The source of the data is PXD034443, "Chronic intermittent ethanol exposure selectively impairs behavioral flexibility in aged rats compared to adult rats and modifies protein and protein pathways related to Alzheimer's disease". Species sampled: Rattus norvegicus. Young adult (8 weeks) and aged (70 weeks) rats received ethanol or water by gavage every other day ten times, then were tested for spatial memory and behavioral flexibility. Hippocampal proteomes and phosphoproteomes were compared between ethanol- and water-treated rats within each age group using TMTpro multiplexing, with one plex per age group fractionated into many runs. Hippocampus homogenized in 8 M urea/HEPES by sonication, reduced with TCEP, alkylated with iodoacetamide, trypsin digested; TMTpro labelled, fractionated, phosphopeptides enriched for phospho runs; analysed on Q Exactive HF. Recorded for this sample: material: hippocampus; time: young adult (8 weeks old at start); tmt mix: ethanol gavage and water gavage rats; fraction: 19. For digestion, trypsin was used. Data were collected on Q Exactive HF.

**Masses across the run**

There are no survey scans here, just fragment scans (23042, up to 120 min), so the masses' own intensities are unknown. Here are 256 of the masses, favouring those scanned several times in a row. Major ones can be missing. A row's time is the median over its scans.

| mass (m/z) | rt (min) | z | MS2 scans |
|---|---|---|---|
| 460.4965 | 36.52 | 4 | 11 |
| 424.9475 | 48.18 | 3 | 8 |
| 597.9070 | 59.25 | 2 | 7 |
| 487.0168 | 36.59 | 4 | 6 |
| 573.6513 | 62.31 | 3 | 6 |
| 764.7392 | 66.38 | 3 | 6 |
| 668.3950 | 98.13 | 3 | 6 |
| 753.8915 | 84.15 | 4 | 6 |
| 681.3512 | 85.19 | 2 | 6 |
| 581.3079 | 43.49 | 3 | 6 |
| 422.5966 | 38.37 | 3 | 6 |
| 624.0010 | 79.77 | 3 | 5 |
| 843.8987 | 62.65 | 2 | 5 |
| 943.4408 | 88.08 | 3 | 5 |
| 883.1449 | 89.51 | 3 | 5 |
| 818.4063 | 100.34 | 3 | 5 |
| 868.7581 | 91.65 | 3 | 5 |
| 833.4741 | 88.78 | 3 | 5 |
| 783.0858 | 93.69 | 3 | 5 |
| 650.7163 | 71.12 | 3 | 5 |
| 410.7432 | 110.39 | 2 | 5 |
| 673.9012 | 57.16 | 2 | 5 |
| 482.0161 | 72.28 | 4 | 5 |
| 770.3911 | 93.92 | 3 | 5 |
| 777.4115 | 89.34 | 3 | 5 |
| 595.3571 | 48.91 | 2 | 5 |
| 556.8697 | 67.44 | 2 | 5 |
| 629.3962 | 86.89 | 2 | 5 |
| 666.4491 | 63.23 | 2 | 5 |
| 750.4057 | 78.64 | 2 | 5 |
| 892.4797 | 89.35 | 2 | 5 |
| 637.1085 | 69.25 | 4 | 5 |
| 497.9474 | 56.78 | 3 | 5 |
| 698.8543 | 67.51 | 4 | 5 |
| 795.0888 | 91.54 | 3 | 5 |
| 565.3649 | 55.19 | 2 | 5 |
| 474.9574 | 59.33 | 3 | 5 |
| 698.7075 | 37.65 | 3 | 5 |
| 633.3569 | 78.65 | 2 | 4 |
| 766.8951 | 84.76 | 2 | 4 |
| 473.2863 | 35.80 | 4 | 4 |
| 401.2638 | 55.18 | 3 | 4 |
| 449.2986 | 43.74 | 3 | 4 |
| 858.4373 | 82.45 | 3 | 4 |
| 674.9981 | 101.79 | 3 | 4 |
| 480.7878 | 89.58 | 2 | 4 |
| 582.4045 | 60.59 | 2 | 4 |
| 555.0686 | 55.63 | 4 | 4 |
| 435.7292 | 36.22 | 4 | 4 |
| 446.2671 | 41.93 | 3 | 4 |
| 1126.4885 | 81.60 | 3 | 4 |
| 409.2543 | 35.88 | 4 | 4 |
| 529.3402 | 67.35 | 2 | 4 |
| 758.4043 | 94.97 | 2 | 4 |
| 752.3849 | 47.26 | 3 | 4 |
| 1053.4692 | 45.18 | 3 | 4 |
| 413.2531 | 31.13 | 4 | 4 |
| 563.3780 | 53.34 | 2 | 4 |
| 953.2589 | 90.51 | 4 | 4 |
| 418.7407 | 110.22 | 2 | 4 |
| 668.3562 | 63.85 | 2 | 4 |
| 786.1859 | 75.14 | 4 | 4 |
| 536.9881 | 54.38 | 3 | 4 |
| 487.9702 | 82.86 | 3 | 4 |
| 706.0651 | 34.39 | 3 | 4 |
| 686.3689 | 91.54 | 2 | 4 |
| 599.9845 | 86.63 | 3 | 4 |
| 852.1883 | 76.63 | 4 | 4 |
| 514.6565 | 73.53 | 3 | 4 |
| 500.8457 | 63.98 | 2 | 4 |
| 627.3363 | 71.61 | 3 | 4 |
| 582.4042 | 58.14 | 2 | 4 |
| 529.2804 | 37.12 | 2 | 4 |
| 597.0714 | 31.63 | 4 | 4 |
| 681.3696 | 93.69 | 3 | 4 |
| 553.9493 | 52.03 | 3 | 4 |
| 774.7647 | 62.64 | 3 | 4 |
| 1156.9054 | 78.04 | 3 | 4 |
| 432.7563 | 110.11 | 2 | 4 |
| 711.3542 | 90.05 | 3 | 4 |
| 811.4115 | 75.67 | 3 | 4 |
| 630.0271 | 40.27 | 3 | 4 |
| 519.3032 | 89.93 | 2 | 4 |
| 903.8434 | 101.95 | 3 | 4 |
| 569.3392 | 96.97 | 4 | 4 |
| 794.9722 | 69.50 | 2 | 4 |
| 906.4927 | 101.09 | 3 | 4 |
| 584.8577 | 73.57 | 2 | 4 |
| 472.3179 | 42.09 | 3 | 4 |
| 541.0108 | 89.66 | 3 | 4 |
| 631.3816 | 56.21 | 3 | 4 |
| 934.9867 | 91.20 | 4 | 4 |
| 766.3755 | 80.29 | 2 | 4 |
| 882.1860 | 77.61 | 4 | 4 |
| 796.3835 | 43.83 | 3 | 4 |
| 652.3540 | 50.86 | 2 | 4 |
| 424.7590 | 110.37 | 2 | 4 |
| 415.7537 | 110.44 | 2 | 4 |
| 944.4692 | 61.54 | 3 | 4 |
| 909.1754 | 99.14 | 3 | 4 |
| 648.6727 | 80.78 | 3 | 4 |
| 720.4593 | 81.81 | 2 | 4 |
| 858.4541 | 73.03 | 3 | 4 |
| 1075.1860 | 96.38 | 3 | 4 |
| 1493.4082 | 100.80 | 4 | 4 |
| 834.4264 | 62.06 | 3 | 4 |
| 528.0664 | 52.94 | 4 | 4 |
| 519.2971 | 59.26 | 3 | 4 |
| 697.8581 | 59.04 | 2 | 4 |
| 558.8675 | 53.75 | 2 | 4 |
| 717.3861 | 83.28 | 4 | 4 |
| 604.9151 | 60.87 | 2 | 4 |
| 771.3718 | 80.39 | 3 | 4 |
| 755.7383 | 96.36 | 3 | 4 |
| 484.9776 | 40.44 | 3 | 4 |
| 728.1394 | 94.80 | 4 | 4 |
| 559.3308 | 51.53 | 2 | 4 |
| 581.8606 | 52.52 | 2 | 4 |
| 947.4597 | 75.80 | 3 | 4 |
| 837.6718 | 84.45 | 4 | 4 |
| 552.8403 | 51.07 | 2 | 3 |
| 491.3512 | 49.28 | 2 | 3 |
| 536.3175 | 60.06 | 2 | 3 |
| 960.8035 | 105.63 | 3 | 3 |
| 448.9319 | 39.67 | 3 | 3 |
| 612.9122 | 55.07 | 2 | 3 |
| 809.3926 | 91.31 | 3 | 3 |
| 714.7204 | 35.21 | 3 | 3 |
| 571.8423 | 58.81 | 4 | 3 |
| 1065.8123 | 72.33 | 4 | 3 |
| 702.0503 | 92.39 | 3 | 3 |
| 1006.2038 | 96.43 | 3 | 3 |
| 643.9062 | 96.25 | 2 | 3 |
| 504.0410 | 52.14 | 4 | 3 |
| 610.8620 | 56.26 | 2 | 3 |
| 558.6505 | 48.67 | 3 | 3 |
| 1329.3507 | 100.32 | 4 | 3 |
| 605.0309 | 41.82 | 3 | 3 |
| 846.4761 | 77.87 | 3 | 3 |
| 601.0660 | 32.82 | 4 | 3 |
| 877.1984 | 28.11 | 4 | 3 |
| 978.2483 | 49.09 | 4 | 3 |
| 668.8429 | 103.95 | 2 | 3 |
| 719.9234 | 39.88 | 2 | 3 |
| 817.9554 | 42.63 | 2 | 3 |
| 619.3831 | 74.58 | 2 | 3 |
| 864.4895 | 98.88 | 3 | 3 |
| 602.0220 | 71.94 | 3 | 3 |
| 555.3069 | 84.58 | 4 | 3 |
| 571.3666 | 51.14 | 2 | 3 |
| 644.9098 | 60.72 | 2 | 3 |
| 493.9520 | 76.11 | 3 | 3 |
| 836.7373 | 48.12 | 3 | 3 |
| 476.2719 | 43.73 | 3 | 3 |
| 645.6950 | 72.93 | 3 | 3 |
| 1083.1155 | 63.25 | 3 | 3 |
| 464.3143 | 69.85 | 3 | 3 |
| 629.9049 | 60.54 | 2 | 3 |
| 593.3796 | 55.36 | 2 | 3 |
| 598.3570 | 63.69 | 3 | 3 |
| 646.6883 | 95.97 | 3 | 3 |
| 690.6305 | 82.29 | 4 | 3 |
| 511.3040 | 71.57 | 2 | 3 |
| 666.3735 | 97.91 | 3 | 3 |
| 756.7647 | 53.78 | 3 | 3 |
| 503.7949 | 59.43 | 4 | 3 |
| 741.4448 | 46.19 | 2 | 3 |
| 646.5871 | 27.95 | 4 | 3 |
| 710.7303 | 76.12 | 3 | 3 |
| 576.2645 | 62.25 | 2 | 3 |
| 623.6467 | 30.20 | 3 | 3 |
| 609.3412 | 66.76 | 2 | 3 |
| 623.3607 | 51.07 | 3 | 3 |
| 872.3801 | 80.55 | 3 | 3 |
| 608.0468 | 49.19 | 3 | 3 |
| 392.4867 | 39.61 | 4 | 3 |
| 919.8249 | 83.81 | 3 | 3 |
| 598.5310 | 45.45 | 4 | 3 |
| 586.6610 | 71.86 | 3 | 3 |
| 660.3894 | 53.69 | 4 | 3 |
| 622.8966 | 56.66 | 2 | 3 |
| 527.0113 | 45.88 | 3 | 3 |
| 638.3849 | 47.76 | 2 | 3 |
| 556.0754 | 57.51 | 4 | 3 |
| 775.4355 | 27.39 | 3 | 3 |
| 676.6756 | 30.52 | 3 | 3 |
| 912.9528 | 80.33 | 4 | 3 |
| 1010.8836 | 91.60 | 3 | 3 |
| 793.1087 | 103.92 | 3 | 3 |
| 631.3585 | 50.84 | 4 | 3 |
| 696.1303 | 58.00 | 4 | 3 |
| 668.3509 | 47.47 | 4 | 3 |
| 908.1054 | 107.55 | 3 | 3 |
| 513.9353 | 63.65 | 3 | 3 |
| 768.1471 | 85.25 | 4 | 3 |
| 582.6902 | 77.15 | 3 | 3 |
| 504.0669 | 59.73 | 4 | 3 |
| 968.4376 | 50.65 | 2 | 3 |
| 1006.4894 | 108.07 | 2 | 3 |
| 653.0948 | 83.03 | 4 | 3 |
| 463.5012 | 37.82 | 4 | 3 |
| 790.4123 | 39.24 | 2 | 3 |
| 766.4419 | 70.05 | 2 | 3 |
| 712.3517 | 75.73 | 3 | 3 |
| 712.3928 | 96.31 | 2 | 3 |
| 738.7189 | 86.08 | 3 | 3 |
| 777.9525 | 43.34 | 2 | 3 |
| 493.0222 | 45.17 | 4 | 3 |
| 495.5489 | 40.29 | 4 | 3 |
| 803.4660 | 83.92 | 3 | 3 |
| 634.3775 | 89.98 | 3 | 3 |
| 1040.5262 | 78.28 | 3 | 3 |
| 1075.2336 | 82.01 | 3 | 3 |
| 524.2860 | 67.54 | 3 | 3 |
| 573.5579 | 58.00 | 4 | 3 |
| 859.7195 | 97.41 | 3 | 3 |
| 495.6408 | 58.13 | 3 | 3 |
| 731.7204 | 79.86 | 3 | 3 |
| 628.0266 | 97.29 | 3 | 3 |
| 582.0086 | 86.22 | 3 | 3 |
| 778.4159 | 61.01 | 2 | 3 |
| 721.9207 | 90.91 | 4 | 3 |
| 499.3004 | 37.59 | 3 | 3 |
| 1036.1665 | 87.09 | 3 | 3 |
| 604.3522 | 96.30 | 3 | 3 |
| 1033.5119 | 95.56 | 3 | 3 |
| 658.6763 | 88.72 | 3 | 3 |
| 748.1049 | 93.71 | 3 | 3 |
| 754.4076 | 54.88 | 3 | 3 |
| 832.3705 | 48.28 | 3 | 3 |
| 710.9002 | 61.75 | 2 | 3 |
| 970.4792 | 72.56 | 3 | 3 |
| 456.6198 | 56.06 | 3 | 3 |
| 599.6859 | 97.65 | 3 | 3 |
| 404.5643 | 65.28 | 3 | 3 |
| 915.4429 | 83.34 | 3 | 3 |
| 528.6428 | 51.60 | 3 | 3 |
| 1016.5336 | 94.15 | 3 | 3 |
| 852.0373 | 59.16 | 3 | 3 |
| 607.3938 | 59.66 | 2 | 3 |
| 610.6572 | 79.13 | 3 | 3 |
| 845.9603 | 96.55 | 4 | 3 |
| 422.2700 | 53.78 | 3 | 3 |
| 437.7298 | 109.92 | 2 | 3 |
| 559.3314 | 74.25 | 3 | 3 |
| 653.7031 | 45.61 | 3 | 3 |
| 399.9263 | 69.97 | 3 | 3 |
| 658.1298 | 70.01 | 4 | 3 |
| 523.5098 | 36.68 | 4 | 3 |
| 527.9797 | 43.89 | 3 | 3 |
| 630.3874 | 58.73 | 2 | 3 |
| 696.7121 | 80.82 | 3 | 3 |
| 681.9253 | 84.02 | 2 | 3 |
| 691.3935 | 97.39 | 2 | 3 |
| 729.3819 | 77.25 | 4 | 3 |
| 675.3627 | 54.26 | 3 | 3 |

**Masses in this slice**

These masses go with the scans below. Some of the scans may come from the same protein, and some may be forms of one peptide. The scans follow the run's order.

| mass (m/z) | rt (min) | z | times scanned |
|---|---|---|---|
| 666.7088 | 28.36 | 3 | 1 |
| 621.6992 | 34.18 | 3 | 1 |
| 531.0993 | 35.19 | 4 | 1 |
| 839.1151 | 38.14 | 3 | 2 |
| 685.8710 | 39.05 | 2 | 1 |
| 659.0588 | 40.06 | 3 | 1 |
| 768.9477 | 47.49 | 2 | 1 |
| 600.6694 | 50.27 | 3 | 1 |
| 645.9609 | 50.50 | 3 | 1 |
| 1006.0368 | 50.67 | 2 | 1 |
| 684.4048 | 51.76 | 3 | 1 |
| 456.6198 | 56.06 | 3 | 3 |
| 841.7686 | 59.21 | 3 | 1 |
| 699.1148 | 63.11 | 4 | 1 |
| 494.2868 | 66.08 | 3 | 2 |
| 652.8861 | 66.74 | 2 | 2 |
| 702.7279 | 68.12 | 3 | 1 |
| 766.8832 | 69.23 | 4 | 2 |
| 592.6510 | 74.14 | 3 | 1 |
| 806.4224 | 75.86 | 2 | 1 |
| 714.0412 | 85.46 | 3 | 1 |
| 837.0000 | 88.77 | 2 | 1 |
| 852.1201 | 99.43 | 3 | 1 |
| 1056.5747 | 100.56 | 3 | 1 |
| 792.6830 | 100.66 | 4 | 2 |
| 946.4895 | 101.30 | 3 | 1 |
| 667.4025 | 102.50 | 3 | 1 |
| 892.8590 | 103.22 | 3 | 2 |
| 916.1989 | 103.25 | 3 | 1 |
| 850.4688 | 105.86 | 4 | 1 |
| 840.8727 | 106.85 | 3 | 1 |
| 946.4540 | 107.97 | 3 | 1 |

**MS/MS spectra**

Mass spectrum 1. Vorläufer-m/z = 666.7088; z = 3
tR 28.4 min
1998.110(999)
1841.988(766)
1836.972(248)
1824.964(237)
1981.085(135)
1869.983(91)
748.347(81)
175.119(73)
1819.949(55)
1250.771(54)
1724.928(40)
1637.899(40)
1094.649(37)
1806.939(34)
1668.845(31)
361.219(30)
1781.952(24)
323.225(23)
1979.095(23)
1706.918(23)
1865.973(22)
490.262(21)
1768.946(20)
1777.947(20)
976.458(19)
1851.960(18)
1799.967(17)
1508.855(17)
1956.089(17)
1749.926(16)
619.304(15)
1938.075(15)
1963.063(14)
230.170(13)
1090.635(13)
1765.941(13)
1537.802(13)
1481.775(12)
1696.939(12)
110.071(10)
Best match: [TMTpro]-RK[TMTpro]ELDEEESVR
Reliability: good
Protein: KIF-binding protein (Kifbp, Q4G074)
Annotation: y1 at 175.119; y3 at 361.219; y4 at 490.262; y5 at 619.304; y6 at 748.347; y8 at 976.458; y10 at 1537.802; b5 at 1250.771; b7 at 1508.855; b8 at 1637.899; b9 at 1724.928; b9-H2O at 1706.918; a9 at 1696.939; prec at 1998.110

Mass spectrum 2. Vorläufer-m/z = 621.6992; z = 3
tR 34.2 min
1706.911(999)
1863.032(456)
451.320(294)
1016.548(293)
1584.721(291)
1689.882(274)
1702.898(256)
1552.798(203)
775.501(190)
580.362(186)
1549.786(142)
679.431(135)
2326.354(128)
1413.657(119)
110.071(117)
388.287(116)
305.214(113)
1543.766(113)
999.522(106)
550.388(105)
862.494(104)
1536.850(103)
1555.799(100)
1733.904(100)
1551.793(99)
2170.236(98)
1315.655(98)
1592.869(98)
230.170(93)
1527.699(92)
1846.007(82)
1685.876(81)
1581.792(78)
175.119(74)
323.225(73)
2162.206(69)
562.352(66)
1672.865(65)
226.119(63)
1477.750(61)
Best match: K[TMTpro]GSAVDPEPQVK[TMTpro]
Reliability: fair
Lower-ranked matches: [TMTpro]-KGSAVDPEPQVK[TMTpro] (speculative)
The fragments leave the site open.
Protein: Heterochromatin protein 1-binding protein 3 (Hp1bp3, Q6P747)
Annotation under the best match: y1 at 451.320; y2 at 550.388; y4 at 775.501; b6 at 862.494; cleaved tag at 305.214

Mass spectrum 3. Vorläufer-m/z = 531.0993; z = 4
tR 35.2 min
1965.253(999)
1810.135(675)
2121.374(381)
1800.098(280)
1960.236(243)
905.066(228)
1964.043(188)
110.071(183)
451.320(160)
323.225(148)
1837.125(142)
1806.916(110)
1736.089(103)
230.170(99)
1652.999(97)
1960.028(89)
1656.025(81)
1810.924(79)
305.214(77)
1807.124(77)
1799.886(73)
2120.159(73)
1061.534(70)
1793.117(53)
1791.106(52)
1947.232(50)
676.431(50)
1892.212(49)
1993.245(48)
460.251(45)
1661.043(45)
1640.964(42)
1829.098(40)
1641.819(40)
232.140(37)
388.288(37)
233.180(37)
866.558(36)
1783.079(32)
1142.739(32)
Best match: [TMTpro]-K[TMTpro]ELSATK[TMTpro]K[TMTpro]
Reliability: good
Protein: Huntingtin (Htt, P51111)
Annotation: y1 at 451.320; y5 at 1142.739; b2 at 866.558; prec at 2121.374; cleaved tag at 305.214

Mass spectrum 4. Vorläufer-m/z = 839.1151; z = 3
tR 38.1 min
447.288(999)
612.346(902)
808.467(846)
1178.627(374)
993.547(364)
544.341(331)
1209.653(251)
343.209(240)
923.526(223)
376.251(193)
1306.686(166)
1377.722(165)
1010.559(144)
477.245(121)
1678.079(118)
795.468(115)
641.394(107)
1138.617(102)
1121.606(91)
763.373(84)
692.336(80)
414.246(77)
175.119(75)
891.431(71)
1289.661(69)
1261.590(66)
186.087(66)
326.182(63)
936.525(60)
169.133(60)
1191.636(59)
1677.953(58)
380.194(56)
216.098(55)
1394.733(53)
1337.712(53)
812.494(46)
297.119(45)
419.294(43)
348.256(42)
Best match: [TMTpro]-AAPPPGQSQAQGQGQPVPTAPAR
Reliability: firm
Protein: SWI/SNF related, matrix associated, actin dependent regulator of chromatin, subfamily d, member 3 (Smarcd3, A0A8I5ZQQ2)
Annotation: y1 at 175.119; y3 at 343.209; y4 at 414.246; y6 at 612.346; y8 at 808.467; y9 at 936.525; y10 at 993.547; y11 at 1121.606; y12 at 1178.627; y13 at 1306.686; y14 at 1377.722; b1 at 376.251; b2 at 447.288; b3 at 544.341; b4 at 641.394; b6 at 795.468; b7 at 923.526; b8 at 1010.559; b9 at 1138.617; b10 at 1209.653; b11 at 1337.712; b12 at 1394.733; y3-NH3 at 326.182; y13-NH3 at 1289.661; b10-H2O at 1191.636; a1 at 348.256; a2 at 419.294; internal-GQ at 186.087; internal-QS at 216.098; internal-PPGQ at 380.194; internal-PPPGQ at 477.245

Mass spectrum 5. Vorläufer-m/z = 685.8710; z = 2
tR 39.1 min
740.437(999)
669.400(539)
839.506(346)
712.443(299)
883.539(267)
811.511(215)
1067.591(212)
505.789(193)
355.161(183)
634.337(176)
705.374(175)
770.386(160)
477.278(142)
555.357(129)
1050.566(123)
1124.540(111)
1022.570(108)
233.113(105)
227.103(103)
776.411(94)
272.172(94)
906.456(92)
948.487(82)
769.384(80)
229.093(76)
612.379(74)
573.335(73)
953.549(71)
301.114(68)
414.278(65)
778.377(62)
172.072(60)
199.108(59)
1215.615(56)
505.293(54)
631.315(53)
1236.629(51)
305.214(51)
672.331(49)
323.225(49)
Best match: [TMTpro]-HLGGAVNGGADV
Reliability: firm
Protein: Receptor-type tyrosine-protein phosphatase-like N (Ptprn, Q63259)
Annotation: y2 at 233.113; b2 at 555.357; b3 at 612.379; b4 at 669.400; b5 at 740.437; b6 at 839.506; b7 at 953.549; b7++ at 477.278; b8++ at 505.789; b9 at 1067.591; b9-NH3 at 1050.566; b11-NH3 at 1236.629; a1 at 414.278; a5 at 712.443; a6 at 811.511; internal-NG at 172.072; internal-NGG at 229.093; internal-GGAD at 301.114; cleaved tag at 305.214

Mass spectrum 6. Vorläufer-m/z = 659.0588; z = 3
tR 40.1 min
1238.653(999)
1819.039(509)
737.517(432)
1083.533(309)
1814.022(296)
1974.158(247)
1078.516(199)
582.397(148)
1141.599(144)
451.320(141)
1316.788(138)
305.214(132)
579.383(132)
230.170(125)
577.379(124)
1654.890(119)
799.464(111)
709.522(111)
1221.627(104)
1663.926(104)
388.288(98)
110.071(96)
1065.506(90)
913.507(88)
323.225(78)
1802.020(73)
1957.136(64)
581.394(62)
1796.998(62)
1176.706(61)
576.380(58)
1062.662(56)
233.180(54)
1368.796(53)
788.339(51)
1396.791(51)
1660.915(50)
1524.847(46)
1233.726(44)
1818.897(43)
Best match: [TMTpro]-K[TMTpro]PPMNGYQK[TMTpro]
Reliability: firm
Protein: Nucleolar transcription factor 1 (Ubtf, P25977)
Annotation: y1 at 451.320; y2 at 579.383; y4 at 799.464; y5 at 913.507; y7 at 1141.599; y8 at 1238.653; b1 at 737.517; b4 at 1062.662; b5 at 1176.706; b6 at 1233.726; b7 at 1396.791; b8 at 1524.847; y8-NH3 at 1221.627; a1 at 709.522; a7 at 1368.796; cleaved tag at 305.214

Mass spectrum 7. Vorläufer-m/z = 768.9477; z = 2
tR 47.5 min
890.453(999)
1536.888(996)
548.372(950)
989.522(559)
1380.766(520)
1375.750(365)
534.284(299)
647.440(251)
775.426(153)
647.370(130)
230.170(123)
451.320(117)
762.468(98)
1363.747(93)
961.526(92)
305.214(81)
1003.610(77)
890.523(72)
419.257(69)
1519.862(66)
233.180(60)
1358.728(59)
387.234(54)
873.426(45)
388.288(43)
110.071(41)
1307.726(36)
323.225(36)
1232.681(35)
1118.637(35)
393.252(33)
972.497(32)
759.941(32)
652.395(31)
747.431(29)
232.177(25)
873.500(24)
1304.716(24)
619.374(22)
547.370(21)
Best match: [TMTpro]-NDLQDVPK[TMTpro]
Reliability: firm
Protein: Spartin (Spart, E9PT90)
Annotation: y1 at 451.320; y2 at 548.372; y3 at 647.440; y4 at 762.468; y5 at 890.523; y6 at 1003.610; y7 at 1118.637; b1 at 419.257; b2 at 534.284; b3 at 647.370; b4 at 775.426; b5 at 890.453; b6 at 989.522; y5-NH3 at 873.500; b5-NH3 at 873.426; b6-NH3 at 972.497; a3 at 619.374; a4 at 747.431; a6 at 961.526; prec-H2O++ at 759.941; prec at 1536.888; cleaved tag at 305.214

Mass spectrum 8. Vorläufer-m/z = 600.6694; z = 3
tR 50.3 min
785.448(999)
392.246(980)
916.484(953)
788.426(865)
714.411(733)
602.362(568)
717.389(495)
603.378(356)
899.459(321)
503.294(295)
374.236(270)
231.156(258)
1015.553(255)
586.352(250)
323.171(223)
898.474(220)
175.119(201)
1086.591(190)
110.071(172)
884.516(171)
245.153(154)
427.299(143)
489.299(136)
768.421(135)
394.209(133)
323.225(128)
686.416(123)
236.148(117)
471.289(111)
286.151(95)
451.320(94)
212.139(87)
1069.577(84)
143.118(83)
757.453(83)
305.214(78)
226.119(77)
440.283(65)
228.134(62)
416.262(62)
Best match: [TMTpro]-SPPQAVQADVSLQR
Reliability: firm
Protein: Receptor-type tyrosine-protein phosphatase-like N (Ptprn, Q63259)
Annotation: y1 at 175.119; y3 at 416.262; y4 at 503.294; y5 at 602.362; y6 at 717.389; y7 at 788.426; y8 at 916.484; y9 at 1015.553; y10 at 1086.591; b1 at 392.246; b2 at 489.299; b3 at 586.352; b4 at 714.411; b5 at 785.448; b6 at 884.516; y2-NH3 at 286.151; y8-H2O at 898.474; y8-NH3 at 899.459; b2-H2O at 471.289; b5-NH3 at 768.421; a4 at 686.416; a5 at 757.453; internal-PQ at 226.119; internal-VQ at 228.134; internal-PPQ at 323.171; internal-PPQA at 394.209; cleaved tag at 305.214

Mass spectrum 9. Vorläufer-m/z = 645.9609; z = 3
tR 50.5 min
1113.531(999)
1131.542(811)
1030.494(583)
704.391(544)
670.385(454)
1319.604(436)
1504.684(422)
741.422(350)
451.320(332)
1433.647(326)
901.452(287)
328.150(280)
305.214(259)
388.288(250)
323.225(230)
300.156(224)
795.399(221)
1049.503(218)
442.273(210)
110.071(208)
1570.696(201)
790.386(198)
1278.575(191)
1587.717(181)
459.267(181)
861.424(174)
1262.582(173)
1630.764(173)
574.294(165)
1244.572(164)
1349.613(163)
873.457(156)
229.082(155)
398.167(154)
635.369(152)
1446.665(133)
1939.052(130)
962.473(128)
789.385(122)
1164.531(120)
Best match: [Acetyl]-ADVYPANDSTASQDVANR
Reliability: good
Protein: Protein kinase C alpha type (Prkca, P05696)
Annotation: y4 at 459.267; y5 at 574.294; y7 at 789.385; b2 at 229.082; b3 at 328.150; y10-H2O at 1030.494; a3 at 300.156

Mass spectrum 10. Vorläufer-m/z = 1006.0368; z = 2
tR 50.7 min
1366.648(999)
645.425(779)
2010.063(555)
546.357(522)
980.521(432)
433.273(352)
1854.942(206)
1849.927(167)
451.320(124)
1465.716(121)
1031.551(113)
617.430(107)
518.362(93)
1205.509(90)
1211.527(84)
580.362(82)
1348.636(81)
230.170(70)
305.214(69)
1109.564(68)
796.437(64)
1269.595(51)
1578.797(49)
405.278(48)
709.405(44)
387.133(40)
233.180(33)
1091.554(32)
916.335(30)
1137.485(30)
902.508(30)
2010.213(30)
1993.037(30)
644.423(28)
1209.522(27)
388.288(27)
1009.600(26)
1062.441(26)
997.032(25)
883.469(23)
Best match: [TMTpro]-QIVPC[Carbamidomethyl]EPSSEEK[TMTpro]
Reliability: firm
Protein: Spartin (Spart, E9PT90)
Annotation: y1 at 451.320; y2 at 580.362; y3 at 709.405; y4 at 796.437; y5 at 883.469; y6 at 980.521; y7 at 1109.564; y8 at 1269.595; y9 at 1366.648; y10 at 1465.716; y11 at 1578.797; b1 at 433.273; b2 at 546.357; b3 at 645.425; b5 at 902.508; b6 at 1031.551; y7-H2O at 1091.554; y9-H2O at 1348.636; a1 at 405.278; a2 at 518.362; a3 at 617.430; prec-H2O++ at 997.032; internal-PC[Carbamidomethyl]E at 387.133; cleaved tag at 305.214

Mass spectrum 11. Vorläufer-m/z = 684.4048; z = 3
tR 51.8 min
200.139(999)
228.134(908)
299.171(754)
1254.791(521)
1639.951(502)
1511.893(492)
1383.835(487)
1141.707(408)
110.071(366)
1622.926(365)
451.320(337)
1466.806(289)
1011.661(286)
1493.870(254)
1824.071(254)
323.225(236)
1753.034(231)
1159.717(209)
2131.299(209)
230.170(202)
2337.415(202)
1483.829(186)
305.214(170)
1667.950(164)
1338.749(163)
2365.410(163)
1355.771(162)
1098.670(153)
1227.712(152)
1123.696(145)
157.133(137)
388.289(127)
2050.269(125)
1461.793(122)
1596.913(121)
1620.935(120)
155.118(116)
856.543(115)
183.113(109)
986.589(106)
Best match: NIAIQQELEK[TMTpro]EK[TMTpro]
Reliability: firm
Protein: STAM-binding protein (Stambp, Q8R424)
Annotation: y1 at 451.320; y4 at 1141.707; y5 at 1254.791; y6 at 1383.835; y7 at 1511.893; y8 at 1639.951; y9 at 1753.034; y10 at 1824.071; b2 at 228.134; b3 at 299.171; y4-H2O at 1123.696; y7-H2O at 1493.870; y8-NH3 at 1622.926; a2 at 200.139; cleaved tag at 305.214

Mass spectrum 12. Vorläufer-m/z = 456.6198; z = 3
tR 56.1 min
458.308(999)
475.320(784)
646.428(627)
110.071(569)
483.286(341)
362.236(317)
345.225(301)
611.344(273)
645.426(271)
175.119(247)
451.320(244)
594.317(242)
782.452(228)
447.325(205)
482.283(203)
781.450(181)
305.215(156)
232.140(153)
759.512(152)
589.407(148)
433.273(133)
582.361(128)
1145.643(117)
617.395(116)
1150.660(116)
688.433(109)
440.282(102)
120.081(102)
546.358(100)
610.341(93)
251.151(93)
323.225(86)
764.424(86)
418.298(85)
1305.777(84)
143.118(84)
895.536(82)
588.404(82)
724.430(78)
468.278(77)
Best match: [TMTpro]-GLLGLQHLGR
Reliability: firm
Protein: 8-oxo-dGDP phosphatase NUDT18 (Nudt18, Q641Y7)
Annotation: y1 at 175.119; y2 at 232.140; y3 at 345.225; y4 at 482.283; y5 at 610.341; b1 at 362.236; b2 at 475.320; b3 at 588.404; b4 at 645.426; a2 at 447.325; imm(H) at 110.071; cleaved tag at 305.215

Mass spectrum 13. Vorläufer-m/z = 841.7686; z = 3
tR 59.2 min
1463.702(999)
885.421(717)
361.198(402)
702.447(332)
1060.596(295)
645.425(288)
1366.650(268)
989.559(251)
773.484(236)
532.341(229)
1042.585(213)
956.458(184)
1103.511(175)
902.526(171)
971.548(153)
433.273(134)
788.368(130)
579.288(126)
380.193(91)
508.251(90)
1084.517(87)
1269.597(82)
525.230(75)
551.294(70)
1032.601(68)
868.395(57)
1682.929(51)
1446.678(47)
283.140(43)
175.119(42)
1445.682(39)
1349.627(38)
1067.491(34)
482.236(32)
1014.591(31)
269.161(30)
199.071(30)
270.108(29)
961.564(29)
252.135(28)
Best match: [TMTpro]-QVLGAESAPPGQQAPPNTDWR
Reliability: firm
Protein: Protocadherin gamma-C3 (Pcdhgc3, I6LBX8)
Annotation: y1 at 175.119; y2 at 361.198; y6 at 788.368; y7 at 885.421; y8 at 956.458; y9 at 1084.517; y11 at 1269.597; y12 at 1366.650; y13 at 1463.702; b1 at 433.273; b2 at 532.341; b3 at 645.425; b4 at 702.447; b5 at 773.484; b6 at 902.526; b7 at 989.559; b8 at 1060.596; y7-NH3 at 868.395; y9-NH3 at 1067.491; y12-NH3 at 1349.627; y13-H2O at 1445.682; y13-NH3 at 1446.678; b7-H2O at 971.548; b8-H2O at 1042.585; a7 at 961.564; a8 at 1032.601; internal-PPG at 252.135; internal-PGQ at 283.140; internal-PPGQ at 380.193; internal-PGQQA at 482.236; internal-PPGQQ at 508.251; internal-PPNTD at 525.230; internal-PPGQQA at 579.288

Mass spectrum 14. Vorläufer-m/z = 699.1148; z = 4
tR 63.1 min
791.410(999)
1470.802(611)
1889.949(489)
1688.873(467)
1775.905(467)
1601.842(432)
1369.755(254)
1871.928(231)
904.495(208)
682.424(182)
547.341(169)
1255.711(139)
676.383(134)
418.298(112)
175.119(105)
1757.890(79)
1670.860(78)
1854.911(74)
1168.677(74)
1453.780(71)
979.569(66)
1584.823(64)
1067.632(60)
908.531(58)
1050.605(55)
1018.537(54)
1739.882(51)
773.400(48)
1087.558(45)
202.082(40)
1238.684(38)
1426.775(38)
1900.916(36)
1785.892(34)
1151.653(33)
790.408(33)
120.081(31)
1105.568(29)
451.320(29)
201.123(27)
Best match: [TMTpro]-LEEDINSSMTNSTAASRPPVTLR
Reliability: firm
Protein: Poly(rC) binding protein 1 (Pcbp1, A0A8I6AH91)
Annotation: y1 at 175.119; y6 at 682.424; y10 at 1067.632; y11 at 1168.677; y12 at 1255.711; y13 at 1369.755; y14 at 1470.802; y15 at 1601.842; y16 at 1688.873; y17 at 1775.905; y18 at 1889.949; b1 at 418.298; b2 at 547.341; b3 at 676.383; b4 at 791.410; b5 at 904.495; b6 at 1018.537; b7 at 1105.568; y8-NH3 at 908.531; y9-NH3 at 979.569; y10-NH3 at 1050.605; y11-NH3 at 1151.653; y12-NH3 at 1238.684; y14-NH3 at 1453.780; y15-NH3 at 1584.823; y16-H2O at 1670.860; y17-H2O at 1757.890; y18-H2O at 1871.928; b4-H2O at 773.400; b7-H2O at 1087.558; internal-VT at 201.123; internal-NS at 202.082

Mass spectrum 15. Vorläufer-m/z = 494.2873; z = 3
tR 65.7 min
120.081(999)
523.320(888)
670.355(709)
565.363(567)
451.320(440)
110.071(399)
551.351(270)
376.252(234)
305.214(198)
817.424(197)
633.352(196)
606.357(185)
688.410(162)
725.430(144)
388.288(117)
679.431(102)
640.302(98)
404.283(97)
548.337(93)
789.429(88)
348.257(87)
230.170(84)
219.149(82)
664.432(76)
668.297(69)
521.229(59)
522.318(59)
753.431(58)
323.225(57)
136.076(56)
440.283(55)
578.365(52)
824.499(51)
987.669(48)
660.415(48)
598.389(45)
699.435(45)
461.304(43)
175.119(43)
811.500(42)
Best match: [TMTpro]-AFM[Oxidation]FVNK[TMTpro]
Reliability: firm
Protein: Spartin (Spart, E9PT90)
Annotation: y1 at 451.320; y2 at 565.363; y3 at 664.432; y4 at 811.500; b1 at 376.252; b2 at 523.320; b3 at 670.355; b4 at 817.424; y2-NH3 at 548.337; b3-CH4SO at 606.357; a1 at 348.257; a4 at 789.429; imm(F) at 120.081; cleaved tag at 305.214

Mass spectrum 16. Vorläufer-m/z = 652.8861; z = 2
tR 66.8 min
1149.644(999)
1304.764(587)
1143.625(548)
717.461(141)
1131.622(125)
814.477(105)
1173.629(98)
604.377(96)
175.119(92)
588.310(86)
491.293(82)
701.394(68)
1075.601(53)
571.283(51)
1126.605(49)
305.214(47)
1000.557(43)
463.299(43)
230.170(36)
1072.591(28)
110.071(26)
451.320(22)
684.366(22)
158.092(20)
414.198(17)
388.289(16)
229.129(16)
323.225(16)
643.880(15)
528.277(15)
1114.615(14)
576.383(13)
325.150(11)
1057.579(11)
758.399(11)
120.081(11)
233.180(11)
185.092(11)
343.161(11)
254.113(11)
Best match: [TMTpro]-WILPSSAAR
Reliability: firm
Protein: Huntingtin (Htt, P51111)
Annotation: y1 at 175.119; y6 at 588.310; y7 at 701.394; y8 at 814.477; b1 at 491.293; b2 at 604.377; b3 at 717.461; y1-NH3 at 158.092; y2-NH3 at 229.129; y6-NH3 at 571.283; y7-NH3 at 684.366; a1 at 463.299; a2 at 576.383; prec-H2O++ at 643.880; prec at 1304.764; internal-PSSA at 343.161; internal-PSSAA at 414.198; cleaved tag at 305.214

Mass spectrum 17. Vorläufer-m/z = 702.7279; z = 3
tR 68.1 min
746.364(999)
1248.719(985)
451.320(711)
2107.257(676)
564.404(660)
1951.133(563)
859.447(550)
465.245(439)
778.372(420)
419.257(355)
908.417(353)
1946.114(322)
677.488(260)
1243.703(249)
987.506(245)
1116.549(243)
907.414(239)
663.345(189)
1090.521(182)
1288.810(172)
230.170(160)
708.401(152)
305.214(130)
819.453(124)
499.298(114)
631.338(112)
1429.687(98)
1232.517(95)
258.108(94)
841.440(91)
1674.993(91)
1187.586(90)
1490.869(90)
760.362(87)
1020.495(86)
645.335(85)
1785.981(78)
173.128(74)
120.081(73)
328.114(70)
Best match: [TMTpro]-NPDDLQEANQLIK[TMTpro]
Reliability: firm
Protein: ADP-ribosylation factor-binding protein GGA3 (Gga3, A0A0G2JV04)
Annotation: y1 at 451.320; y2 at 564.404; y3 at 677.488; b1 at 419.257; b3 at 631.338; b4 at 746.364; b5 at 859.447; b6 at 987.506; b7 at 1116.549; b8 at 1187.586; b10 at 1429.687; b5-H2O at 841.440; internal-QE at 258.108; internal-PDD at 328.114; cleaved tag at 305.214

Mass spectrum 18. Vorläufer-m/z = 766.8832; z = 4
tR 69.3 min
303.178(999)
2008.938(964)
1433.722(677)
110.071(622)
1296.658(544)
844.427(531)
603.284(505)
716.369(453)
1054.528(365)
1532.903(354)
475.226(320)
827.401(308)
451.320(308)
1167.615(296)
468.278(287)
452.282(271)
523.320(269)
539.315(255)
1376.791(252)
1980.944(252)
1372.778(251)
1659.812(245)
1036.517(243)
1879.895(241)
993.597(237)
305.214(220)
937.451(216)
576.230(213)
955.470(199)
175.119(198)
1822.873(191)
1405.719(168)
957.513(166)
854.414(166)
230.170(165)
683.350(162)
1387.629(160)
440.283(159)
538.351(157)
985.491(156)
Best match: [TMTpro]-FAC[Carbamidomethyl]NGTVIEHPEYGEVIQLQGDQR
Reliability: firm
Protein: Eukaryotic translation initiation factor 1 (Eif1, A0ABK0KVZ2)
Annotation: y1 at 175.119; y2 at 303.178; y4 at 475.226; y5 at 603.284; y6 at 716.369; y7 at 844.427; y8 at 957.513; b1 at 452.282; b2 at 523.320; b3 at 683.350; b5 at 854.414; b6 at 955.470; b7 at 1054.528; b8 at 1167.615; b9 at 1296.658; b10 at 1433.722; b12 at 1659.812; b13 at 1822.873; b14 at 1879.895; b15 at 2008.938; y7-NH3 at 827.401; b6-H2O at 937.451; b7-H2O at 1036.517; a10 at 1405.719; a15 at 1980.944; internal-PEYGE at 576.230; imm(H) at 110.071; cleaved tag at 305.214

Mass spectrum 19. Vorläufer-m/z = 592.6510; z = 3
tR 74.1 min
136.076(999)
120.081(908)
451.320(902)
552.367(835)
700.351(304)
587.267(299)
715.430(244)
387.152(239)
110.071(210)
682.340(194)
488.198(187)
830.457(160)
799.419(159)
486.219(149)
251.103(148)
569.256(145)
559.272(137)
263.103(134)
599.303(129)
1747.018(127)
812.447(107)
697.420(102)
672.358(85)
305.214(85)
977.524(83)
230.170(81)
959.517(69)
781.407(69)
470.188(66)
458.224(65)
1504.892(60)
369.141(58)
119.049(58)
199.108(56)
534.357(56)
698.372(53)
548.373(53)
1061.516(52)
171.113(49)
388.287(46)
Best match: TPSSDVLVFDYTK[TMTpro]
Reliability: firm
Protein: Histone-binding protein RBBP7 (Rbbp7, Q71UF4)
Annotation: y1 at 451.320; y2 at 552.367; y3 at 715.430; y4 at 830.457; y5 at 977.524; b2 at 199.108; b5 at 488.198; b6 at 587.267; b7 at 700.351; b8 at 799.419; b10 at 1061.516; y2-H2O at 534.357; y3-H2O at 697.420; y4-H2O at 812.447; y5-H2O at 959.517; b5-H2O at 470.188; b6-H2O at 569.256; b7-H2O at 682.340; b8-H2O at 781.407; a2 at 171.113; a6 at 559.272; a7 at 672.358; internal-FD at 263.103; internal-PSSD at 387.152; internal-PSSDV at 486.219; internal-PSSDVL at 599.303; imm(F) at 120.081; imm(Y) at 136.076; cleaved tag at 305.214

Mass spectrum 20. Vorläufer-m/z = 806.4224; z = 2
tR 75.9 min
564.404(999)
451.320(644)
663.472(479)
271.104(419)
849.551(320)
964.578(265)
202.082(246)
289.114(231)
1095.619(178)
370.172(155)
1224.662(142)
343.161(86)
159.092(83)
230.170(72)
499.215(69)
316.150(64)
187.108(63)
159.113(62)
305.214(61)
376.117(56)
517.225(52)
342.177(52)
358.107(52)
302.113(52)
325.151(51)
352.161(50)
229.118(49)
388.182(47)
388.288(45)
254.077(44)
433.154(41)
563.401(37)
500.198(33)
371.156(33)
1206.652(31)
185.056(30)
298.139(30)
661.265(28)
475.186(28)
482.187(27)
Best match: SNSVEMDWVLK[TMTpro]
Reliability: firm
Protein: Heterogeneous nuclear ribonucleoprotein H2 (Hnrnph2, Q6AY09)
Annotation: y1 at 451.320; y2 at 564.404; y3 at 663.472; y4 at 849.551; y5 at 964.578; y6 at 1095.619; y7 at 1224.662; b2 at 202.082; b3 at 289.114; b4 at 388.182; b5 at 517.225; y7-H2O at 1206.652; b2-NH3 at 185.056; b3-H2O at 271.104; b4-H2O at 370.172; b4-NH3 at 371.156; b5-H2O at 499.215; b5-NH3 at 500.198; internal-SV-CO at 159.113; internal-SV at 187.108; internal-VE at 229.118; internal-SVE-H2O at 298.139; internal-DW at 302.113; internal-SVE at 316.150; internal-EMD-H2O at 358.107; internal-EMD at 376.117; internal-MDW at 433.154; internal-VEMD at 475.186; imm(W) at 159.092; cleaved tag at 305.214

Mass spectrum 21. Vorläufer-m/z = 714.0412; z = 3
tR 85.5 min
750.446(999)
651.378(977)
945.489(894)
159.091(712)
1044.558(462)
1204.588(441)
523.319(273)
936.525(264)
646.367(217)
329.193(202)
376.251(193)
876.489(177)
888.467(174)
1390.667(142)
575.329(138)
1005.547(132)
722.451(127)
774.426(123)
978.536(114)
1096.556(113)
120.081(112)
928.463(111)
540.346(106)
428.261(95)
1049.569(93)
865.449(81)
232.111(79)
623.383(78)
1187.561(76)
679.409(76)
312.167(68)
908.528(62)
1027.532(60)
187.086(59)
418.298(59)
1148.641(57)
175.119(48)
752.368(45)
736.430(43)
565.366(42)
Best match: [TMTpro]-AFQVWC[Carbamidomethyl]VGNQAFVGPR
Reliability: firm
Protein: Very-long-chain 3-oxoacyl-CoA reductase (Hsd17b12, Q6P7R8)
Annotation: y1 at 175.119; y3 at 329.193; y4 at 428.261; y5 at 575.329; y6 at 646.367; y7 at 774.426; y8 at 888.467; y9 at 945.489; y10 at 1044.558; y11 at 1204.588; y12 at 1390.667; b1 at 376.251; b2 at 523.319; b3 at 651.378; b4 at 750.446; b5 at 936.525; b6 at 1096.556; y3-NH3 at 312.167; y9-NH3 at 928.463; y10-NH3 at 1027.532; y11-NH3 at 1187.561; a3 at 623.383; a4 at 722.451; a5 at 908.528; imm(F) at 120.081; imm(W) at 159.091

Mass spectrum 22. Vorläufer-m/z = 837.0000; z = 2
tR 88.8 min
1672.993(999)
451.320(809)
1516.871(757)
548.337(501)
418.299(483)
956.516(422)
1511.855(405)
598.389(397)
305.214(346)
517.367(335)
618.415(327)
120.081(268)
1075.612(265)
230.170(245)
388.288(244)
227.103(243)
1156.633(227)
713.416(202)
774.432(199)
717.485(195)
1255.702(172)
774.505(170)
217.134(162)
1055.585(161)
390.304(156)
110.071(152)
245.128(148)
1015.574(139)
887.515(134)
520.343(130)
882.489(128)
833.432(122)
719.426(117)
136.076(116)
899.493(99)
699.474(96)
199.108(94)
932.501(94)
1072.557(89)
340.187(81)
Best match: [TMTpro]-LVTVGWDFK[TMTpro]
Reliability: firm
Protein: Guanine nucleotide-exchange factor SEC12 (Preb, Q9WTV0)
Annotation: y1 at 451.320; y2 at 598.389; y3 at 713.416; y4 at 899.493; y5 at 956.516; y6 at 1055.585; y7 at 1156.633; y8 at 1255.702; b1 at 418.299; b2 at 517.367; b3 at 618.415; b4 at 717.485; b5 at 774.505; b7 at 1075.612; b4-H2O at 699.474; a1 at 390.304; prec at 1672.993; imm(F) at 120.081; cleaved tag at 305.214

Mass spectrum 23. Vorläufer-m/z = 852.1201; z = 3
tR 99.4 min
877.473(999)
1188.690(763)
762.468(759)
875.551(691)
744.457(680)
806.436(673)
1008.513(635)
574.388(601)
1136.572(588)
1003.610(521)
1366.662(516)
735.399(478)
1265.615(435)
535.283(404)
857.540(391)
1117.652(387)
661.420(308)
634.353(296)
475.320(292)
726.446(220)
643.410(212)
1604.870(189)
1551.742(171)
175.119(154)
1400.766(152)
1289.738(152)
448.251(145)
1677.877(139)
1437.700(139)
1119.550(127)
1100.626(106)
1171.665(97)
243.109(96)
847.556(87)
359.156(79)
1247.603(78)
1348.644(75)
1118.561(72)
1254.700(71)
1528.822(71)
Best match: [TMTpro]-GLVSTLQNATEQMAATVSSSVR
Reliability: firm
Protein: Enhancer of mRNA-decapping protein 4 (Edc4, Q3ZAV8)
Annotation: y1 at 175.119; y4 at 448.251; y5 at 535.283; y6 at 634.353; y7 at 735.399; y8 at 806.436; y9 at 877.473; y10 at 1008.513; y11 at 1136.572; y12 at 1265.615; y13 at 1366.662; y14 at 1437.700; y15 at 1551.742; b2 at 475.320; b3 at 574.388; b4 at 661.420; b5 at 762.468; b6 at 875.551; b7 at 1003.610; b8 at 1117.652; b9 at 1188.690; b10 at 1289.738; b13 at 1677.877; y11-H2O at 1118.561; y11-NH3 at 1119.550; y12-H2O at 1247.603; y13-H2O at 1348.644; b4-H2O at 643.410; b5-H2O at 744.457; b6-H2O at 857.540; b8-NH3 at 1100.626; b9-NH3 at 1171.665; b11-H2O at 1400.766; b12-H2O at 1528.822; a6 at 847.556; internal-QN at 243.109; internal-TEQ at 359.156

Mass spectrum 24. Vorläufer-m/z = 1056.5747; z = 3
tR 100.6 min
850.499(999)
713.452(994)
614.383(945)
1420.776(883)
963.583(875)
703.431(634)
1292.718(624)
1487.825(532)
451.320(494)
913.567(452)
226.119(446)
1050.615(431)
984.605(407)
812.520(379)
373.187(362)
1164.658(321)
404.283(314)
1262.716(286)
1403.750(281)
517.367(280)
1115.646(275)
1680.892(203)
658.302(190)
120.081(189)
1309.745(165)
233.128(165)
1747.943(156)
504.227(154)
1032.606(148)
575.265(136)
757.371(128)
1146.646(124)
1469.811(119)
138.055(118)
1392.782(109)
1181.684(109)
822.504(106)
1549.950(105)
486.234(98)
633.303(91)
Best match: [TMTpro]-VIGEFLSNQQPYPQFMATVVYK[TMTpro]
Reliability: firm
Protein: Huntingtin (Htt, P51111)
Annotation: y1 at 451.320; y2 at 614.383; y3 at 713.452; y4 at 812.520; y5 at 913.567; y6 at 984.605; y7 at 1115.646; y8 at 1262.716; y10 at 1487.825; y12 at 1747.943; b1 at 404.283; b2 at 517.367; b4 at 703.431; b5 at 850.499; b6 at 963.583; b7 at 1050.615; b8 at 1164.658; b9 at 1292.718; b10 at 1420.776; b12 at 1680.892; y10-H2O at 1469.811; b7-H2O at 1032.606; b8-H2O at 1146.646; b10-NH3 at 1403.750; a5 at 822.504; a10 at 1392.782; internal-QP at 226.119; internal-PQF at 373.187; internal-QPYP at 486.234; internal-PQFM at 504.227; internal-PQFMA at 575.265; internal-PYPQF at 633.303; imm(F) at 120.081

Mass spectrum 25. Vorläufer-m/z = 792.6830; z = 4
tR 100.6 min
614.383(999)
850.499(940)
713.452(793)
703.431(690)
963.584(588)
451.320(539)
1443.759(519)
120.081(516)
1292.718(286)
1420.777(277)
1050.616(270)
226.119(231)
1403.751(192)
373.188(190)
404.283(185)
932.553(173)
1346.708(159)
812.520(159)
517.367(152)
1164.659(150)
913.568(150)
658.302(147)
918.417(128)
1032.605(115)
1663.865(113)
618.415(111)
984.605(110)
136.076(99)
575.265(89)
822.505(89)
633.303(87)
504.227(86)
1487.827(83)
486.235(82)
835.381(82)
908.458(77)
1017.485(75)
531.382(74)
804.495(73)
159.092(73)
Same neutral mass as scan 24, in a different charge state and at about the same time. Shared peaks include that scan's b10, y1, y2, y3, y4, y5, y6 and y10.
Best match: [TMTpro]-VIGEFLSNQQPYPQFMATVVYK[TMTpro]
Reliability: firm
Protein: Huntingtin (Htt, P51111)
Annotation: y1 at 451.320; y2 at 614.383; y3 at 713.452; y4 at 812.520; y5 at 913.568; y6 at 984.605; y10 at 1487.827; b1 at 404.283; b2 at 517.367; b4 at 703.431; b5 at 850.499; b6 at 963.584; b7 at 1050.616; b8 at 1164.659; b9 at 1292.718; b10 at 1420.777; b7-H2O at 1032.605; b10-NH3 at 1403.751; b12-NH3 at 1663.865; a5 at 822.505; internal-QP at 226.119; internal-PQF at 373.188; internal-QPYP at 486.235; internal-PQFM at 504.227; internal-PQFMA at 575.265; internal-PYPQF at 633.303; imm(F) at 120.081; imm(Y) at 136.076

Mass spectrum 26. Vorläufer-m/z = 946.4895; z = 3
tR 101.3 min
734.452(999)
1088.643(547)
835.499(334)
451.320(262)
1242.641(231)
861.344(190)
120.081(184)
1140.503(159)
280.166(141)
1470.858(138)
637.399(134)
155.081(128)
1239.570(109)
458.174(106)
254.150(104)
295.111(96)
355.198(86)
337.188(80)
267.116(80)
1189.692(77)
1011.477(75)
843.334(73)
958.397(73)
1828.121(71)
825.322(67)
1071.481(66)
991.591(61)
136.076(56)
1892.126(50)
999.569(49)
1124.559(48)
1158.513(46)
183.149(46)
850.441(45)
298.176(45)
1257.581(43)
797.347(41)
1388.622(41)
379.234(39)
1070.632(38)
Best match: M[Oxidation]FYSSTGAPISVMFLTPGVTPWK[TMTpro]
Reliability: firm
Protein: Acid sphingomyelinase-like phosphodiesterase (Smpdl3b, Q4V7D9)
Annotation: y1 at 451.320; y2 at 637.399; y3 at 734.452; y4 at 835.499; y6 at 991.591; y7 at 1088.643; y8 at 1189.692; b2 at 295.111; b3 at 458.174; b8 at 861.344; b9 at 958.397; b10 at 1071.481; b11 at 1158.513; b12 at 1257.581; b13 at 1388.622; y7-H2O at 1070.632; b8-CH4SO at 797.347; b8-H2O at 843.334; b11-H2O at 1140.503; b12-H2O at 1239.570; a2 at 267.116; internal-PG at 155.081; internal-PGV at 254.150; internal-PIS-H2O at 280.166; internal-PIS at 298.176; internal-TPGV at 355.198; imm(F) at 120.081; imm(Y) at 136.076

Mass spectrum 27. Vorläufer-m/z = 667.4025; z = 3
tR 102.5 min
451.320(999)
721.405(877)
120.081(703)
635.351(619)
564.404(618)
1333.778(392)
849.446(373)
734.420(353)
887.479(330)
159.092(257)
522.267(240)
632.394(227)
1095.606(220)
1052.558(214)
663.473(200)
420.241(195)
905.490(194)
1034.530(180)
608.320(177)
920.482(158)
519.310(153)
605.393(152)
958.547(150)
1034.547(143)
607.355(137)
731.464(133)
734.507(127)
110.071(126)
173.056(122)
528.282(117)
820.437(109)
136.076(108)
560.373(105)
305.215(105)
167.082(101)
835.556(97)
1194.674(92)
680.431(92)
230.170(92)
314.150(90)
Best match: [TMTpro]-N[Deamidated]STLPSFLTAVLK[TMTpro]
Reliability: firm
Protein: Huntingtin (Htt, P51111)
Annotation: y1 at 451.320; y2 at 564.404; y3 at 663.473; y4 at 734.507; y5 at 835.556; b1 at 420.241; b3 at 608.320; b4 at 721.405; b6 at 905.490; b7 at 1052.558; b6-H2O at 887.479; b7-H2O at 1034.547; imm(F) at 120.081; cleaved tag at 305.215

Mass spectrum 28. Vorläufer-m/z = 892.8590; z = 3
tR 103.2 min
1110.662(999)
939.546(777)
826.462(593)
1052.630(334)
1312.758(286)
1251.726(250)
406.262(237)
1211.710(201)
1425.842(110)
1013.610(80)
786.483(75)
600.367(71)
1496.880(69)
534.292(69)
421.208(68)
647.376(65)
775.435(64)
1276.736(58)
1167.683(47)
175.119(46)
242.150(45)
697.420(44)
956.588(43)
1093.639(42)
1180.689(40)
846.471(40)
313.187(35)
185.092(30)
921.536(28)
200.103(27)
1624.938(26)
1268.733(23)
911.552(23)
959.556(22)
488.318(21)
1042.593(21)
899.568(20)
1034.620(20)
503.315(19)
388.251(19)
Best match: [TMTpro]-TPPPELLQALTTPGGLGQLTLVR
Reliability: firm
Protein: Huntingtin (Htt, P51111)
Annotation: y1 at 175.119; y4 at 488.318; y7 at 786.483; y8 at 899.568; y9 at 956.588; y10 at 1013.610; y11 at 1110.662; y12 at 1211.710; y13 at 1312.758; y14 at 1425.842; y15 at 1496.880; y16 at 1624.938; b1 at 406.262; b2 at 503.315; b3 at 600.367; b4 at 697.420; b5 at 826.462; b6 at 939.546; b7 at 1052.630; b8 at 1180.689; b9 at 1251.726; y11-NH3 at 1093.639; b6-H2O at 921.536; b7-H2O at 1034.620; a6 at 911.552; internal-QA at 200.103; internal-LQ at 242.150; internal-LQA at 313.187; internal-PPPE at 421.208; internal-PPPEL at 534.292; internal-PPPELL at 647.376

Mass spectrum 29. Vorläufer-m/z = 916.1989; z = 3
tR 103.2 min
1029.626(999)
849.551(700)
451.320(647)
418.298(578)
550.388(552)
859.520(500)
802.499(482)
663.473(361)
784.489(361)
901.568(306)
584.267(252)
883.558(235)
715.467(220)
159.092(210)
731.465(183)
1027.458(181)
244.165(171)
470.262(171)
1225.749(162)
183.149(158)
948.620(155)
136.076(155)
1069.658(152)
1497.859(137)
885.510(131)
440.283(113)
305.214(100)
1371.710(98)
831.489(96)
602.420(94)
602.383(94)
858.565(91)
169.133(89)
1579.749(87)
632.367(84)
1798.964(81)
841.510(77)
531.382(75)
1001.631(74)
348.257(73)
Best match: [TMTpro]-LPSLSVQPVSNADWVWLVK[TMTpro]
Reliability: firm
Protein: ARFGEF family member 3 (Arfgef3, A0A8I5ZMK5)
Annotation: y1 at 451.320; y2 at 550.388; y3 at 663.473; y4 at 849.551; y5 at 948.620; b1 at 418.298; b3 at 602.383; b4 at 715.467; b5 at 802.499; b6 at 901.568; b7 at 1029.626; b9 at 1225.749; b12 at 1497.859; b14 at 1798.964; b5-H2O at 784.489; b6-H2O at 883.558; a7 at 1001.631; internal-PVSNAD at 584.267; imm(W) at 159.092; cleaved tag at 305.214

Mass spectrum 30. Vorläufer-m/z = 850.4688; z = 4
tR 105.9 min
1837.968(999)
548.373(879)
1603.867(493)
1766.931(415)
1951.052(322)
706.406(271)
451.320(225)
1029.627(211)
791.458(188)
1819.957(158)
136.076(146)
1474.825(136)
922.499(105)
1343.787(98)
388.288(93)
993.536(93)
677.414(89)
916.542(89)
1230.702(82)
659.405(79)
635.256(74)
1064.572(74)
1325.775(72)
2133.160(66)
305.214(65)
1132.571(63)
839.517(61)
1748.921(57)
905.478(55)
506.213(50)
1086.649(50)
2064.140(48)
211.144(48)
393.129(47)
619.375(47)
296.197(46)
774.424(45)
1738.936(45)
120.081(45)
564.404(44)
Best match: SGEK[TMTpro]PLLGGSLMEYAILSAIAAMNEPK[TMTpro]
Reliability: firm
Protein: Heterochromatin protein 1-binding protein 3 (Hp1bp3, Q6P747)
Annotation: y1 at 451.320; y2 at 548.373; y3 at 677.414; y4 at 791.458; y5 at 922.499; y6 at 993.536; y7 at 1064.572; b4 at 706.406; b6 at 916.542; b7 at 1029.627; b8 at 1086.649; b10 at 1230.702; b11 at 1343.787; b12 at 1474.825; b13 at 1603.867; b14 at 1766.931; b15 at 1837.968; b16 at 1951.052; b17 at 2064.140; y3-H2O at 659.405; y4-NH3 at 774.424; y5-NH3 at 905.478; b11-H2O at 1325.775; b14-H2O at 1748.921; b15-H2O at 1819.957; b18-H2O at 2133.160; a14 at 1738.936; internal-PL at 211.144; internal-GEK[TMTpro] at 619.375; imm(Y) at 136.076; cleaved tag at 305.214

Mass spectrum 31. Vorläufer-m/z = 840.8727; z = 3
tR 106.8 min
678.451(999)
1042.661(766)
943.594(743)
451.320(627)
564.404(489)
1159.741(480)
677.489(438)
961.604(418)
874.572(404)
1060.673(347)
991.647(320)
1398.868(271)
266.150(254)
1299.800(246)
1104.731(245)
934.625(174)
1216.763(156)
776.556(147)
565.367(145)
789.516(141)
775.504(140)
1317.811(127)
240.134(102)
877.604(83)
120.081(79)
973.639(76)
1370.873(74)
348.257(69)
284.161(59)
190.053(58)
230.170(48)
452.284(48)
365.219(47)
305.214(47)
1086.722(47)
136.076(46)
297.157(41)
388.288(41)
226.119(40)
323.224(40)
Best match: [TMTpro]-FLLPVSVVGTVIGGTVLLK[TMTpro]
Reliability: firm
Protein: Retinol dehydrogenase 13 (ENSRNOG00000062480, A0A8I6AG15)
Annotation: y1 at 451.320; y2 at 564.404; y3 at 677.489; y4 at 776.556; y5 at 877.604; y6 at 934.625; y7 at 991.647; y8 at 1104.731; b1 at 452.284; b2 at 565.367; b3 at 678.451; b4 at 775.504; b5 at 874.572; b6 at 961.604; b7 at 1060.673; b8 at 1159.741; b9 at 1216.763; b10 at 1317.811; y7-H2O at 973.639; y8-H2O at 1086.722; b6-H2O at 943.594; b7-H2O at 1042.661; b10-H2O at 1299.800; b11-H2O at 1398.868; internal-PVS-H2O at 266.150; internal-PVS at 284.161; imm(F) at 120.081; cleaved tag at 305.214

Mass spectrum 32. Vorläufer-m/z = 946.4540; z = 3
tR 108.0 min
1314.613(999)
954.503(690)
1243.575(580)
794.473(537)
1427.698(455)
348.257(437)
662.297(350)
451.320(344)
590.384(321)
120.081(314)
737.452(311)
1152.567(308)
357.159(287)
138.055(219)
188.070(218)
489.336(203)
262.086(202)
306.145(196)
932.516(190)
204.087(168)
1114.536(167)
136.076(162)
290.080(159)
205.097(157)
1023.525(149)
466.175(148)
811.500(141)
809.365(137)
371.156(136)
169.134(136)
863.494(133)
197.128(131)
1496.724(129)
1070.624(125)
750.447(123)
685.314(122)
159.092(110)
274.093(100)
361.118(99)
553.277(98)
Best match: [TMTpro]-ALTFGC[Carbamidomethyl]C[Carbamidomethyl]EALC[Carbamidomethyl]VLSAAFPVC[Carbamidomethyl]TW
Reliability: firm
Protein: Huntingtin (Htt, P51111)
Annotation: y1 at 205.097; y2 at 306.145; y3 at 466.175; y5 at 662.297; y6 at 809.365; b2 at 489.336; b3 at 590.384; b4 at 737.452; b5 at 794.473; b6 at 954.503; b7 at 1114.536; b8 at 1243.575; b9 at 1314.613; b10 at 1427.698; a1 at 348.257; internal-PV-CO at 169.134; internal-PV at 197.128; internal-C[Carbamidomethyl]T at 262.086; internal-C[Carbamidomethyl]E at 290.080; internal-PVC[Carbamidomethyl] at 357.159; internal-C[Carbamidomethyl]EA at 361.118; imm(F) at 120.081; imm(W) at 159.092

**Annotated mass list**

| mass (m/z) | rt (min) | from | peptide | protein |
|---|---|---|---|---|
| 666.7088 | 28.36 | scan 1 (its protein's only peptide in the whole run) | [TMTpro]-RK[TMTpro]ELDEEESVR | Kifbp (rests on one peptide) |
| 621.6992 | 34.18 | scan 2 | K[TMTpro]GSAVDPEPQVK[TMTpro] (site uncertain) | Hp1bp3 |
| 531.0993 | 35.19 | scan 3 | [TMTpro]-K[TMTpro]ELSATK[TMTpro]K[TMTpro] | Htt |
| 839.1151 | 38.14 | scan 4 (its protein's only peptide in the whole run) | [TMTpro]-AAPPPGQSQAQGQGQPVPTAPAR | Smarcd3 (rests on one peptide) |
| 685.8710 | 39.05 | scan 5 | [TMTpro]-HLGGAVNGGADV | Ptprn |
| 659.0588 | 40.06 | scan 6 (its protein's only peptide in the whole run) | [TMTpro]-K[TMTpro]PPMNGYQK[TMTpro] | Ubtf (rests on one peptide) |
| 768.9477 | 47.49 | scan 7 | [TMTpro]-NDLQDVPK[TMTpro] | Spart |
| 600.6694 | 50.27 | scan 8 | [TMTpro]-SPPQAVQADVSLQR | Ptprn |
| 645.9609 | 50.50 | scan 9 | [Acetyl]-ADVYPANDSTASQDVANR | Prkca |
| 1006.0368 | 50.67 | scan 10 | [TMTpro]-QIVPC[Carbamidomethyl]EPSSEEK[TMTpro] | Spart |
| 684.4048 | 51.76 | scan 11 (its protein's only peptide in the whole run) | NIAIQQELEK[TMTpro]EK[TMTpro] | Stambp (rests on one peptide) |
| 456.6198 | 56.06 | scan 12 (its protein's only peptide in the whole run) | [TMTpro]-GLLGLQHLGR | Nudt18 (rests on one peptide) |
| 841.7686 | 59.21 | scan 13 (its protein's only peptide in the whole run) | [TMTpro]-QVLGAESAPPGQQAPPNTDWR | Pcdhgc3 (rests on one peptide) |
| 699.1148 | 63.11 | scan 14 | [TMTpro]-LEEDINSSMTNSTAASRPPVTLR | Pcbp1 |
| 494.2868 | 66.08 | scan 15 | [TMTpro]-AFM[Oxidation]FVNK[TMTpro] | Spart |
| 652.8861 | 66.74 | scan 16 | [TMTpro]-WILPSSAAR | Htt |
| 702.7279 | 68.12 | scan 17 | [TMTpro]-NPDDLQEANQLIK[TMTpro] | Gga3 |
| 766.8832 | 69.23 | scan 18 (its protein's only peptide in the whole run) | [TMTpro]-FAC[Carbamidomethyl]NGTVIEHPEYGEVIQLQGDQR | Eif1 (rests on one peptide) |
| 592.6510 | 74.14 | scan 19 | TPSSDVLVFDYTK[TMTpro] | Rbbp7 |
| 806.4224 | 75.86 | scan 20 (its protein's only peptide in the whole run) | SNSVEMDWVLK[TMTpro] | Hnrnph2 (rests on one peptide) |
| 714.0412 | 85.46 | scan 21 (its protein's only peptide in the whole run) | [TMTpro]-AFQVWC[Carbamidomethyl]VGNQAFVGPR | Hsd17b12 (rests on one peptide) |
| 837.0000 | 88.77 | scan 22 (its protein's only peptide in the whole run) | [TMTpro]-LVTVGWDFK[TMTpro] | Preb (rests on one peptide) |
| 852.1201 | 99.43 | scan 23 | [TMTpro]-GLVSTLQNATEQMAATVSSSVR | Edc4 |
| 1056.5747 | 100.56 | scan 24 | [TMTpro]-VIGEFLSNQQPYPQFMATVVYK[TMTpro] | Htt |
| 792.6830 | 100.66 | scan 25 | [TMTpro]-VIGEFLSNQQPYPQFMATVVYK[TMTpro] | Htt |
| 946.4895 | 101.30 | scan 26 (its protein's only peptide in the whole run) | M[Oxidation]FYSSTGAPISVMFLTPGVTPWK[TMTpro] | Smpdl3b (rests on one peptide) |
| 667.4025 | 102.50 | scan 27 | [TMTpro]-N[Deamidated]STLPSFLTAVLK[TMTpro] | Htt |
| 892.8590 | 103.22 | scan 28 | [TMTpro]-TPPPELLQALTTPGGLGQLTLVR | Htt |
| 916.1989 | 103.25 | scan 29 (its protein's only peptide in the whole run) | [TMTpro]-LPSLSVQPVSNADWVWLVK[TMTpro] | Arfgef3 (rests on one peptide) |
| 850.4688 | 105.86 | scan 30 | SGEK[TMTpro]PLLGGSLMEYAILSAIAAMNEPK[TMTpro] | Hp1bp3 |
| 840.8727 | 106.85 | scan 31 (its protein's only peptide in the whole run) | [TMTpro]-FLLPVSVVGTVIGGTVLLK[TMTpro] | Retinol dehydrogenase 13 (A0A8I6AG15) (rests on one peptide) |
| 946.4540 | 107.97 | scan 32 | [TMTpro]-ALTFGC[Carbamidomethyl]C[Carbamidomethyl]EALC[Carbamidomethyl]VLSAAFPVC[Carbamidomethyl]TW | Htt |

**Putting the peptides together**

- Scans 2 and 30: 2 peptides of Heterochromatin protein 1-binding protein 3 (Hp1bp3, Q6P747). These scans cover residues 245-256 and 329-355 of its 553 residues.
- Scans 3, 16, 24, 25, 27, 28 and 32: 6 peptides of Huntingtin (Htt, P51111). These scans cover residues 61-68, 356-378, 991-1012, 2349-2361, 2650-2658 and 2965-2986 of its 3110 residues.
- Scans 5 and 8: 2 peptides of Receptor-type tyrosine-protein phosphatase-like N (Ptprn, Q63259). These scans cover residues 327-340 and 377-388 of its 983 residues.
- Scans 7, 10 and 15: 3 peptides of Spartin (Spart, E9PT90). These scans cover residues 31-37, 113-120 and 416-427 of its 682 residues.